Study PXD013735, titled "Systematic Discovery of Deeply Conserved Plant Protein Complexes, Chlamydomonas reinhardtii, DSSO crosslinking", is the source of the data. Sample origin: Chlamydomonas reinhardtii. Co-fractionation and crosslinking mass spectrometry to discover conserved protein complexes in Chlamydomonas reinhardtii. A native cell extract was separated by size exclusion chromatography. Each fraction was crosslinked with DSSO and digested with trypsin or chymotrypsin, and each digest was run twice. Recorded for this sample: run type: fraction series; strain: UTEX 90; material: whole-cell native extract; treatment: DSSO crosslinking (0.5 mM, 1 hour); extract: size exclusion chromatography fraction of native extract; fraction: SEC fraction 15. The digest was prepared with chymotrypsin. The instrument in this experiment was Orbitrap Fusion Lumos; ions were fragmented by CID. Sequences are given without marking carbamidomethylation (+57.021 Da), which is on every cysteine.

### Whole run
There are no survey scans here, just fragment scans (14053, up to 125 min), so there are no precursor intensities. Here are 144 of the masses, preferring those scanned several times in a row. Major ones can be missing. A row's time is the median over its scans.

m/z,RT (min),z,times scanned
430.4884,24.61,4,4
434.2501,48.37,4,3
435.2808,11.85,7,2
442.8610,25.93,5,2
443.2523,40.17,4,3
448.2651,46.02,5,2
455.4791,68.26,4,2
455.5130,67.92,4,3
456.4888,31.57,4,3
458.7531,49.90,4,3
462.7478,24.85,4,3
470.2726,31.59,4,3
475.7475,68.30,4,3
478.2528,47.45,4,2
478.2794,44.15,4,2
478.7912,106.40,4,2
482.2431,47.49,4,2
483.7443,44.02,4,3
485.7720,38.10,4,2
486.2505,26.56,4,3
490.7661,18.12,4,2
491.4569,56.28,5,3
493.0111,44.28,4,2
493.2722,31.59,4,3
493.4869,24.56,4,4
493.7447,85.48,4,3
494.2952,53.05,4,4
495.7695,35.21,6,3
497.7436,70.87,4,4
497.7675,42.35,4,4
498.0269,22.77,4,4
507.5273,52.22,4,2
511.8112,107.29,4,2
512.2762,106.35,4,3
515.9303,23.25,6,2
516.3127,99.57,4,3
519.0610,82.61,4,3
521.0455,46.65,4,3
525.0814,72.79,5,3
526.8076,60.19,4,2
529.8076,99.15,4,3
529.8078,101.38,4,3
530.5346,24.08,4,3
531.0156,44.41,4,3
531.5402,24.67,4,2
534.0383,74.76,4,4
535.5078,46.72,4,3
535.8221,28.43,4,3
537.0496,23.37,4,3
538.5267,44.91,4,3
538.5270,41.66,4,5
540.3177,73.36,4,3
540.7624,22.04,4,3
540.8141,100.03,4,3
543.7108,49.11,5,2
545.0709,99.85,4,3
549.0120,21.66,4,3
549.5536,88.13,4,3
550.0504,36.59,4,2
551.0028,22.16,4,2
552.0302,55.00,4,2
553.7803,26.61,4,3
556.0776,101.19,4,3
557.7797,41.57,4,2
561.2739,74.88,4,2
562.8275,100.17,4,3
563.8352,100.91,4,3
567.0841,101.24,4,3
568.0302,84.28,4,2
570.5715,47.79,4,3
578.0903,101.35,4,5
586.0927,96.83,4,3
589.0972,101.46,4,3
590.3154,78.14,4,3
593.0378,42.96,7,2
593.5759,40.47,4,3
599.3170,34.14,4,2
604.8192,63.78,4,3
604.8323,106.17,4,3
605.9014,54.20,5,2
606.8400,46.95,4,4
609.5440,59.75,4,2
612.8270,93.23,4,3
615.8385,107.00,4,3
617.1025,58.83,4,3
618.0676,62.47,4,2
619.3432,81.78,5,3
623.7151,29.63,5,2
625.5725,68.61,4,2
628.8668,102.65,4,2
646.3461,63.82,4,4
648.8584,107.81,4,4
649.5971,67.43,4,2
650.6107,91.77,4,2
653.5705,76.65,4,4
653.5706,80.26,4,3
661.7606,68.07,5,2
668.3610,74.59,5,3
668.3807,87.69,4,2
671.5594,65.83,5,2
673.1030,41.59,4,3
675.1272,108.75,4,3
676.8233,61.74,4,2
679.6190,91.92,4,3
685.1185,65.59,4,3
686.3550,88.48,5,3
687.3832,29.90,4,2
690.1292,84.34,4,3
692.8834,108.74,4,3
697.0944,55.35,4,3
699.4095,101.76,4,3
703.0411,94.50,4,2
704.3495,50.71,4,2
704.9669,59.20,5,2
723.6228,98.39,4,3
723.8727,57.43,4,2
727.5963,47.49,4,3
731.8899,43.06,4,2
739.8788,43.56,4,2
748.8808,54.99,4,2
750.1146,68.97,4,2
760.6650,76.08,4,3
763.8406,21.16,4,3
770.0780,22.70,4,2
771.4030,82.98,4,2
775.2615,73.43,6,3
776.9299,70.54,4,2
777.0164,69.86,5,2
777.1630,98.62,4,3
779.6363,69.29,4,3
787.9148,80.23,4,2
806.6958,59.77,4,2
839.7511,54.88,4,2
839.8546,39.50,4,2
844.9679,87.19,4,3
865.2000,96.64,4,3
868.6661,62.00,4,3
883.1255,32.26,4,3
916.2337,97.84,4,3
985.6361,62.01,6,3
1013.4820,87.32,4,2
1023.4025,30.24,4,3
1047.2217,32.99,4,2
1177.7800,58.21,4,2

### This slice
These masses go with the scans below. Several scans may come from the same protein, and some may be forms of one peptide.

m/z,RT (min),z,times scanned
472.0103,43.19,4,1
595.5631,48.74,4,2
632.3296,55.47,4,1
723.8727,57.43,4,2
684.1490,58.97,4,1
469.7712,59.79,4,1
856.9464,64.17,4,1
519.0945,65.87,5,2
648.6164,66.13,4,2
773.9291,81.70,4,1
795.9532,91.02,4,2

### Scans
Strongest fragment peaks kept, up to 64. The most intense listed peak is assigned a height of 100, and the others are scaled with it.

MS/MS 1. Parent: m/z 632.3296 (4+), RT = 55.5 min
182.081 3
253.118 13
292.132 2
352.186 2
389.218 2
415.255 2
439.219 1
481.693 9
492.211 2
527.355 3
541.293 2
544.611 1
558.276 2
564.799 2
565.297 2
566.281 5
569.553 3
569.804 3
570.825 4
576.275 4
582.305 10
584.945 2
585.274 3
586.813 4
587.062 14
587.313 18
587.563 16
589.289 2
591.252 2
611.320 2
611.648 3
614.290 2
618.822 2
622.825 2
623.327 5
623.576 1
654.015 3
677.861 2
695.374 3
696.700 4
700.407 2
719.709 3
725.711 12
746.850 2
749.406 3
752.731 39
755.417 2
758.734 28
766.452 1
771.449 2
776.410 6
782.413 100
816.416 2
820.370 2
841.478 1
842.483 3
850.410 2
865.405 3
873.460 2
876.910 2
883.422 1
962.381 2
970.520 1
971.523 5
Interpretation: FRDTGKHAVIIYDDLSKQSVAY (confidence 90%)
Source protein: ATP synthase subunit alpha (atpA, Q96550)
Fragment assignments: 758.734 -> b20^3+ | 253.118 -> y2 | 725.711 -> b19^3+ | 582.305 -> b15^3+ | 696.700 -> b18^3+ | 182.081 -> y1 | 695.374 -> y6 | 654.015 -> b17^3+ | 816.416 -> b14^2+ | 611.320 -> b16^3+ | 352.186 -> y3 | 544.611 -> b14^3+ | 439.219 -> y4

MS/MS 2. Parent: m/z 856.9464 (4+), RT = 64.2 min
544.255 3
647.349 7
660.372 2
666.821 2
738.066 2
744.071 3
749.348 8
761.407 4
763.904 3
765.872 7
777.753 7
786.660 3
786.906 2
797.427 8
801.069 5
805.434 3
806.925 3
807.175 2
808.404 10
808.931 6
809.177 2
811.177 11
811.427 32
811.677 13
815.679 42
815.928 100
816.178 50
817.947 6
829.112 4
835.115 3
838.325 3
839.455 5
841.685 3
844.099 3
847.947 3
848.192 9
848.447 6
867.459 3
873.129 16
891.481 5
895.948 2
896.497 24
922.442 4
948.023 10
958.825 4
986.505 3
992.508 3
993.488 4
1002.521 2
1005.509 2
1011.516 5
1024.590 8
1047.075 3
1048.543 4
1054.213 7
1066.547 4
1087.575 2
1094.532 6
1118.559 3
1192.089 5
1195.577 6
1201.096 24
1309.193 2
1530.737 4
Interpretation: AGRVEQGVVKPGDEVIFLPTHTTANPCTGKVF (confidence 99%)
Source protein: Elongation factor Tu, chloroplastic (CHLRE_12g498600v5, A0A2K3D3E1)
Fragment assignments: 1201.096 -> y22^2+ | 896.497 -> b9 | 873.129 -> b25^3+ | 948.023 -> b18^2+ | 808.404 -> y7 | 797.427 -> b8 | 1024.590 -> b10 | 777.753 -> b22^3+ | 647.349 -> b13^2+ | 765.872 -> y14^2+ | 1054.213 -> b30^3+ | 1195.577 -> y11 | 817.947 -> b16^2+ | 1094.532 -> y10 | 891.481 -> b17^2+ | 1011.516 -> b29^3+ | 801.069 -> y22^3+ | 1192.089 -> y22-H2O^2+ | 1066.547 -> y19^2+ | 1530.737 -> y14 | 922.442 -> y8 | 993.488 -> y9 | 958.825 -> b27^3+ | 761.407 -> b15^2+ | 744.071 -> b21^3+ | 992.508 -> b28^3+ | 1047.075 -> b20^2+ | 835.115 -> b24^3+ | 544.255 -> int. PCTGK | 666.821 -> y12^2+ | 895.948 -> y16^2+ | 1309.193 -> b25^2+

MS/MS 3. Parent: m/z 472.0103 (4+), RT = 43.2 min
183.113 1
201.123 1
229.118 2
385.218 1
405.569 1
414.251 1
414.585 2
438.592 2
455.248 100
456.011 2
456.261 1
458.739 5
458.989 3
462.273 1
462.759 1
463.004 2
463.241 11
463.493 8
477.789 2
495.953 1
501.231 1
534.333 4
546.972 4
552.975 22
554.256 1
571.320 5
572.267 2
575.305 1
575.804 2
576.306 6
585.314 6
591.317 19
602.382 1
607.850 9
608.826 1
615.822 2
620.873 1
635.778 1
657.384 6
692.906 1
Interpretation: LDGNTAVM[+15.9949]LGKVVSVTHK (confidence 99%)
Source protein: Elongation factor Tu, chloroplastic (CHLRE_12g498600v5, A0A2K3D3E1)
Fragment assignments: 552.975 -> y16^3+ | 591.317 -> y17^3+ | 607.850 -> y11^2+ | 657.384 -> y12^2+ | 571.320 -> y5 | 534.333 -> y10^2+ | 229.118 -> b2 | 438.592 -> y12^3+ | 572.267 -> b6 | 477.789 -> y9^2+ | 456.011 -> p-CH4SO^4+ | 405.569 -> y11^3+ | 495.953 -> y14^3+ | 201.123 -> a2 | 692.906 -> y13^2+ | 554.256 -> b6-H2O | 462.273 -> y13^3+ | 501.231 -> b5 | 385.218 -> y3 | 456.261 -> p-CH4SO^4+ M+1

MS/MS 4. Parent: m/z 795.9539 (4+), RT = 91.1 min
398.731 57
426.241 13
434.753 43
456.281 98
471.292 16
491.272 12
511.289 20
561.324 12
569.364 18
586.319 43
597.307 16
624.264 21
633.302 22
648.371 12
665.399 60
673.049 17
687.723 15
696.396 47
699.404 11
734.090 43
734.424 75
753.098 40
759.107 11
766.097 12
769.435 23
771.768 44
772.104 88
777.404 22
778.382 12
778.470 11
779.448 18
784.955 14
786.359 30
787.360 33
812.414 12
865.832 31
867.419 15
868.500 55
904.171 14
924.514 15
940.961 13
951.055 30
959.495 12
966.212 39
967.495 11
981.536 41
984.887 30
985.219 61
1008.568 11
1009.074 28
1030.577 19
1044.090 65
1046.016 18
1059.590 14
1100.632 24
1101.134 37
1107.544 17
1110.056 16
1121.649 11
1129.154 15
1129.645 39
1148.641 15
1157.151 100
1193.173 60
Interpretation: RTGQIVNVPVGPGTLGRVVDALGQPIDGKGPL (confidence 90%)
Source protein: ATP synthase subunit alpha (atpA, Q96550)
Fragment assignments: 1157.151 -> y24^2+ | 772.104 -> y24^3+ M+1 | 734.424 -> b22^3+ M+1 | 1044.090 -> b21^2+ | 985.219 -> b30^3+ M+1 | 1193.173 -> b24^2+ | 398.731 -> y8^2+ | 868.500 -> b8 | 696.396 -> b21^3+ | 771.768 -> y24^3+ | 586.319 -> y6 | 434.753 -> b8^2+ | 734.090 -> b22^3+ | 981.536 -> y10 | 753.098 -> b23^3+ | 1101.134 -> b22^2+ M+1 | 865.832 -> b26^3+ | 984.887 -> b30^3+ | 951.055 -> b19^2+ | 1100.632 -> b22^2+ | 769.435 -> b7 | 511.289 -> int. PIDGK | 1030.577 -> y21^2+ | 471.292 -> y5 | 1148.641 -> y12-NH3 | 924.514 -> y9 | 904.171 -> b27^3+ | 426.241 -> b8-NH3^2+ | 561.324 -> b11^2+ | 491.272 -> y10^2+ | 1008.568 -> b20^2+ | 699.404 -> y7 | 1121.649 -> b11

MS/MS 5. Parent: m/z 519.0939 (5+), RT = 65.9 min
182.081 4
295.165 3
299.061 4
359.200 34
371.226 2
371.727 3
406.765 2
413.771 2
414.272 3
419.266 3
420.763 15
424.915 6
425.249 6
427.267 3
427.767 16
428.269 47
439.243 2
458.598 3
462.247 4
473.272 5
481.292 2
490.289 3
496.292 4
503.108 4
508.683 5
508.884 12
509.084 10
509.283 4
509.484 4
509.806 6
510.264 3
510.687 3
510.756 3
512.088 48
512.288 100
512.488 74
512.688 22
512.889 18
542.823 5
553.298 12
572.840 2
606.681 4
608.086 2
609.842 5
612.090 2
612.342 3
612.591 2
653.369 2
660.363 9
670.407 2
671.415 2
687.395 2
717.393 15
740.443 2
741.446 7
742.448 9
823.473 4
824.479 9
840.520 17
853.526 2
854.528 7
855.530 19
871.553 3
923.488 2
Interpretation: KIVKDFTAQIQTLDIPGEVKKGY (confidence 90%)
Source protein: Elongation factor Tu, chloroplastic (CHLRE_12g498600v5, A0A2K3D3E1)
Fragment assignments: 553.298 -> y10^2+ | 660.363 -> y12^2+ | 425.249 -> b11^3+ M+1 | 424.915 -> b11^3+ | 609.842 -> y11^2+ | 496.292 -> b13^3+ | 182.081 -> y1 | 458.598 -> b12^3+ | 439.243 -> y8^2+ | 572.840 -> b10^2+ | 687.395 -> b12^2+

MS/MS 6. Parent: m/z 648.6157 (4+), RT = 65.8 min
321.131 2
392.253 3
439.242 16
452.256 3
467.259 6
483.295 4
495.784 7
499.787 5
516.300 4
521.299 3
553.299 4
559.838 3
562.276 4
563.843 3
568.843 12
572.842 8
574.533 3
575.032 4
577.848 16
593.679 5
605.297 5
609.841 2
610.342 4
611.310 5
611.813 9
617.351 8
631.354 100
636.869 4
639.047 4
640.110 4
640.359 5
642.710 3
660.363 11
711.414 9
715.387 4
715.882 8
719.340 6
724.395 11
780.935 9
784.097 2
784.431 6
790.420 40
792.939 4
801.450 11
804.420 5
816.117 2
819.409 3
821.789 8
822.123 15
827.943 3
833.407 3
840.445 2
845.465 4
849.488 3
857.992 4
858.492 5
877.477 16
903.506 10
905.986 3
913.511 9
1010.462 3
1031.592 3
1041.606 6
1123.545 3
Same neutral mass as scan 5, at another charge and at about the same time. Shared peaks include that scan's b10^2+, y8^2+, y10^2+, y11^2+ and y12^2+.
Interpretation: KIVKDFTAQIQTLDIPGEVKKGY (confidence 90%)
Source protein: Elongation factor Tu, chloroplastic (CHLRE_12g498600v5, A0A2K3D3E1)
Fragment assignments: 439.242 -> y8^2+ | 877.477 -> y8 | 822.123 -> y22^3+ M+1 | 724.395 -> y13^2+ | 801.450 -> b14^2+ | 660.363 -> y12^2+ | 780.935 -> y14^2+ | 572.842 -> b10^2+ | 821.789 -> y22^3+ | 715.882 -> y13-NH3^2+ | 495.784 -> y9^2+ | 784.431 -> y21^3+ M+1 | 858.492 -> b15^2+ M+1 | 857.992 -> b15^2+ | 636.869 -> b11^2+ | 792.939 -> b14-NH3^2+ | 516.300 -> b9^2+ | 553.299 -> y10^2+ | 715.387 -> y13-H2O^2+ | 1031.592 -> b9 | 609.841 -> y11^2+ | 784.097 -> y21^3+

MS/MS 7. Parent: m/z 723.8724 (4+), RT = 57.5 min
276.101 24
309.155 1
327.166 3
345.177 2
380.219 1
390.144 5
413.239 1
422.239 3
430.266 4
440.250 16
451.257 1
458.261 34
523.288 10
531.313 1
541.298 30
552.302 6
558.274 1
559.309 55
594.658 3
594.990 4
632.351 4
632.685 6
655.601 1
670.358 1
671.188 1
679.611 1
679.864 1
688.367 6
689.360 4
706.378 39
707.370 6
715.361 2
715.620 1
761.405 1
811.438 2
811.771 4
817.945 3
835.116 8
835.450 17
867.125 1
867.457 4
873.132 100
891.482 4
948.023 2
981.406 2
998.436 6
Compared with scan 2, this peptide measures about 532.30 Da lighter. Shared peaks include that scan's b15^2+, b16^2+, b17^2+, b18^2+, b24^3+ and b25^3+. Moved by the same mass: that scan's y7 to 276.101 (y2 here), y8 to 390.144 (y3 here), y14 to 998.436 (y9 here).
Interpretation: AGRVEQGVVKPGDEVIFLPTHTTANPC (confidence 90%)
Source protein: Elongation factor Tu, chloroplastic (CHLRE_12g498600v5, A0A2K3D3E1)
Fragment assignments: 873.132 -> b25^3+ | 276.101 -> y2 | 835.450 -> b24^3+ M+1 | 835.116 -> b24^3+ | 998.436 -> y9 | 632.685 -> b18^3+ M+1 | 390.144 -> y3 | 632.351 -> b18^3+ | 891.482 -> b17^2+ | 811.771 -> b23^3+ M+1 | 594.990 -> b17^3+ M+1 | 594.658 -> b17^3+ | 817.945 -> b16^2+ | 981.406 -> y9-NH3 | 811.438 -> b23^3+ | 948.023 -> b18^2+ | 761.405 -> b15^2+

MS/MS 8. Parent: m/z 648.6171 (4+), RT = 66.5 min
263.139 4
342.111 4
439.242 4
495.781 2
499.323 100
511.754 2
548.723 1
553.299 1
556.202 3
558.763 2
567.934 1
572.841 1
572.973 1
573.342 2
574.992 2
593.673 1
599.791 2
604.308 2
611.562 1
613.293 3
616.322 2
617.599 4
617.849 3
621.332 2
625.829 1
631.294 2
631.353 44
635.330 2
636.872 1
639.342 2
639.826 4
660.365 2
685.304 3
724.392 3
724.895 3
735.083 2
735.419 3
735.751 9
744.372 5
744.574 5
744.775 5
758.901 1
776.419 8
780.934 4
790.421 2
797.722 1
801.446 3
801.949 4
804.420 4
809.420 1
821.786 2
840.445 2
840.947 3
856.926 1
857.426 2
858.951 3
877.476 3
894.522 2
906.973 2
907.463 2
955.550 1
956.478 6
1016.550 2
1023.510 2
Same precursor as scan 6. The peaks in common include that scan's y8, y8^2+, y9^2+, y10^2+, y12^2+, y13^2+, y14^2+ and y22^3+.
Interpretation: KIVKDFTAQIQTLDIPGEVKKGY (confidence 90%)
Source protein: Elongation factor Tu, chloroplastic (CHLRE_12g498600v5, A0A2K3D3E1)
Fragment assignments: 439.242 -> y8^2+ | 801.949 -> b14^2+ M+1 | 780.934 -> y14^2+ | 724.895 -> y13^2+ M+1 | 724.392 -> y13^2+ | 877.476 -> y8 | 801.446 -> b14^2+ | 735.419 -> b13-NH3^2+ | 495.781 -> y9^2+ | 660.365 -> y12^2+ | 821.786 -> y22^3+ | 573.342 -> b10^2+ M+1 | 553.299 -> y10^2+ | 572.841 -> b10^2+ | 636.872 -> b11^2+

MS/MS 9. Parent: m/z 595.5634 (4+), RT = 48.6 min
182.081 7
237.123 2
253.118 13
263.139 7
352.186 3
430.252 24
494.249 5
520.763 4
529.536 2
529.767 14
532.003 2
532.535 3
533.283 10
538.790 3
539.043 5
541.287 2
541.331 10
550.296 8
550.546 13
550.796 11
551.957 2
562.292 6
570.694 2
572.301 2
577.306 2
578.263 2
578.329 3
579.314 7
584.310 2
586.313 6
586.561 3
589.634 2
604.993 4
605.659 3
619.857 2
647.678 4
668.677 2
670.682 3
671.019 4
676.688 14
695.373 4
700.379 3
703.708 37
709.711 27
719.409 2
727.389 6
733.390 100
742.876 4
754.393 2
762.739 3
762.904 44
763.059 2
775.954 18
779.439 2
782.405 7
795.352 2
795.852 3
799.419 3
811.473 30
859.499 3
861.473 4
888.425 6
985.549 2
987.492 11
Relative to scan 1, the neutral mass is about 147.06 Da lighter. The peaks in common include that scan's y1, y2, y3 and y6. Moved by the same mass, divided by the ion's charge: that scan's b14^2+ to 742.876 (b13^2+ here), b15^3+ to 533.283 (b14^3+ here), b16^3+ to 562.292 (b15^3+ here), b17^3+ to 604.993 (b16^3+ here), b18^3+ to 647.678 (b17^3+ here).
Interpretation: RDTGKHAVIIYDDLSKQSVAY (confidence 90%)
Source protein: ATP synthase subunit alpha (atpA, Q96550)
Fragment assignments: 733.390 -> b20^3+ | 709.711 -> b19^3+ | 676.688 -> b18^3+ | 253.118 -> y2 | 533.283 -> b14^3+ | 182.081 -> y1 | 782.405 -> y7 | 562.292 -> b15^3+ | 604.993 -> b16^3+ | 742.876 -> b13^2+ | 695.373 -> y6 | 647.678 -> b17^3+ | 799.419 -> b14^2+ | 352.186 -> y3

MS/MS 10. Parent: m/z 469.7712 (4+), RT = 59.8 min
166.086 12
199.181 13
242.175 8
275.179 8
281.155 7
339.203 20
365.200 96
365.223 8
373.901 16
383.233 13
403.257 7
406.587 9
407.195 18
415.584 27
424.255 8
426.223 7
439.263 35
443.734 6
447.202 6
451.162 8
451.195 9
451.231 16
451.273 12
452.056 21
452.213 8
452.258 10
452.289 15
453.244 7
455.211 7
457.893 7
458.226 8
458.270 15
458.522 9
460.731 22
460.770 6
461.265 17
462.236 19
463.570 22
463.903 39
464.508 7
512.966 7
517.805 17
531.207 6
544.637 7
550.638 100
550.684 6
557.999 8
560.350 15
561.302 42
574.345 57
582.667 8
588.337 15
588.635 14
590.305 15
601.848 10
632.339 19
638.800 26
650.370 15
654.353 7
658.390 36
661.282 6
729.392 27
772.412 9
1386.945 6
Interpretation: LINHVSEKLIPAVKEW (confidence 99%)
Source protein: ATP synthase subunit alpha (atpA, Q96550)
Fragment assignments: 550.638 -> y14^3+ | 365.200 -> y6^2+ | 574.345 -> b10^2+ | 561.302 -> y4 | 658.390 -> b12^2+ | 439.263 -> b12^3+ | 415.584 -> b11^3+ | 729.392 -> y6 | 632.339 -> y5 | 462.236 -> y3 | 461.265 -> b8^2+ | 517.805 -> b9^2+ | 588.337 -> y15^3+ | 650.370 -> y11^2+ | 199.181 -> a2 | 383.233 -> b10^3+ | 452.258 -> b8-H2O^2+ | 557.999 -> b15^3+ | 281.155 -> y4^2+

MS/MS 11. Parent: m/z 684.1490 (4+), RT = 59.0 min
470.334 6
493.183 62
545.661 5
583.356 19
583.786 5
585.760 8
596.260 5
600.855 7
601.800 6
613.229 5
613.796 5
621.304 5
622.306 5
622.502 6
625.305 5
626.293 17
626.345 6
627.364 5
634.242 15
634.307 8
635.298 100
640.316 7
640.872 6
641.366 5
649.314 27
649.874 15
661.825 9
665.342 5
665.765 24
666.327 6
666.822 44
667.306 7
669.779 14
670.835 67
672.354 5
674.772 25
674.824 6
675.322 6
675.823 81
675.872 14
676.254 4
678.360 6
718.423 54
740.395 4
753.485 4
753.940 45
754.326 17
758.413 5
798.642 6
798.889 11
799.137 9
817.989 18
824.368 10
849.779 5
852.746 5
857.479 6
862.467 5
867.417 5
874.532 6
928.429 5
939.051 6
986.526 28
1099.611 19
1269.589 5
Interpretation: TNVRSSLVEIKAPGIIARQSVREPL (confidence 90%)
Source protein: ATP synthase subunit alpha (atpA, Q96550)
Fragment assignments: 718.423 -> y13^2+ | 753.940 -> y14^2+ | 986.526 -> b9 | 1099.611 -> b10 | 583.356 -> y16^3+ | 817.989 -> y15^2+ | 649.874 -> b12^2+ | 857.479 -> b8 | 939.051 -> y17^2+ | 640.872 -> b12-H2O^2+ | 874.532 -> y16^2+ | 545.661 -> y15^3+ | 641.366 -> b12-NH3^2+ | 758.413 -> b7

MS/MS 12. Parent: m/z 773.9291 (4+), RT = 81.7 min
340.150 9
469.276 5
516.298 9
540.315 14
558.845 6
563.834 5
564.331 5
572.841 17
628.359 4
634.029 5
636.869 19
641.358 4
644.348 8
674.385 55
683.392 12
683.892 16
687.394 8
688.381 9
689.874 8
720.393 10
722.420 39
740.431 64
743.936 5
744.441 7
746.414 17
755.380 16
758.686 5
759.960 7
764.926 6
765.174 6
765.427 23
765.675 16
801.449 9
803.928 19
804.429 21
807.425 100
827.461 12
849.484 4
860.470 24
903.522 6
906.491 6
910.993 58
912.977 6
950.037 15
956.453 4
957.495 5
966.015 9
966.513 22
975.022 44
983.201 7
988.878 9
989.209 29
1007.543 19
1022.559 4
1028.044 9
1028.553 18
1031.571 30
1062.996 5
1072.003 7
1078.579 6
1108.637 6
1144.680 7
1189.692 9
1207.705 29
Compared with scan 8, this peptide measures about 501.25 Da heavier. Shared peaks include that scan's b10^2+, b11^2+ and b14^2+. Moved by the same mass, divided by the ion's charge: scan 8's y8^2+ to 689.874 (y13^2+ here), y9^2+ to 746.414 (y14^2+ here), y10^2+ to 803.928 (y15^2+ here), y12^2+ to 910.993 (y17^2+ here), y13^2+ to 975.022 (y18^2+ here).
Interpretation: KIVKDFTAQIQTLDIPGEVKKGYSPIGF (confidence 90%)
Source protein: Elongation factor Tu, chloroplastic (CHLRE_12g498600v5, A0A2K3D3E1)
Fragment assignments: 910.993 -> y17^2+ | 975.022 -> y18^2+ | 1031.571 -> p^3+ | 989.209 -> y27^3+ M+1 | 860.470 -> y16^2+ | 966.513 -> y18-NH3^2+ | 804.429 -> y15^2+ M+1 | 803.928 -> y15^2+ | 636.869 -> b11^2+ | 746.414 -> y14^2+ | 572.841 -> b10^2+ | 966.015 -> y18-H2O^2+ | 988.878 -> y27^3+ | 516.298 -> b9^2+ | 801.449 -> b14^2+ | 687.394 -> b12^2+ | 689.874 -> y13^2+ | 744.441 -> b13^2+ M+1 | 1144.680 -> b10 | 903.522 -> b8 | 564.331 -> b10-NH3^2+ | 563.834 -> b10-H2O^2+ | 743.936 -> b13^2+ | 628.359 -> b11-NH3^2+ | 849.484 -> b15-NH3^2+ | 1022.559 -> y19-H2O^2+

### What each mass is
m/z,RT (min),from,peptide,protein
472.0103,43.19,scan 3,LDGNTAVM[+15.9949]LGKVVSVTHK,"Elongation factor Tu, chloroplastic (A0A2K3D3E1)"
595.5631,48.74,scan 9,RDTGKHAVIIYDDLSKQSVAY,atpA
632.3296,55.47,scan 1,FRDTGKHAVIIYDDLSKQSVAY,atpA
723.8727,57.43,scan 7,AGRVEQGVVKPGDEVIFLPTHTTANPC,"Elongation factor Tu, chloroplastic (A0A2K3D3E1)"
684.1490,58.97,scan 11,TNVRSSLVEIKAPGIIARQSVREPL,atpA
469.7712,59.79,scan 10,LINHVSEKLIPAVKEW,atpA
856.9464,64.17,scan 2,AGRVEQGVVKPGDEVIFLPTHTTANPCTGKVF,"Elongation factor Tu, chloroplastic (A0A2K3D3E1)"
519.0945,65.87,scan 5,KIVKDFTAQIQTLDIPGEVKKGY,"Elongation factor Tu, chloroplastic (A0A2K3D3E1)"
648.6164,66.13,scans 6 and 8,KIVKDFTAQIQTLDIPGEVKKGY,"Elongation factor Tu, chloroplastic (A0A2K3D3E1)"
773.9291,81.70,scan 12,KIVKDFTAQIQTLDIPGEVKKGYSPIGF,"Elongation factor Tu, chloroplastic (A0A2K3D3E1)"
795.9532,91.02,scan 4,RTGQIVNVPVGPGTLGRVVDALGQPIDGKGPL,atpA

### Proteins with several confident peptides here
- Scans 1, 4, 9, 10 and 11: 5 peptides of ATP synthase subunit alpha (atpA, Q96550). These scans cover residues 65-80, 153-209 and 320-341 of its 569 residues.
- Scans 2, 3, 5, 6, 7, 8 and 12: 5 peptides of Elongation factor Tu, chloroplastic (CHLRE_12g498600v5, A0A2K3D3E1). These scans cover residues 316-347, 393-420 and 485-502 of its 502 residues.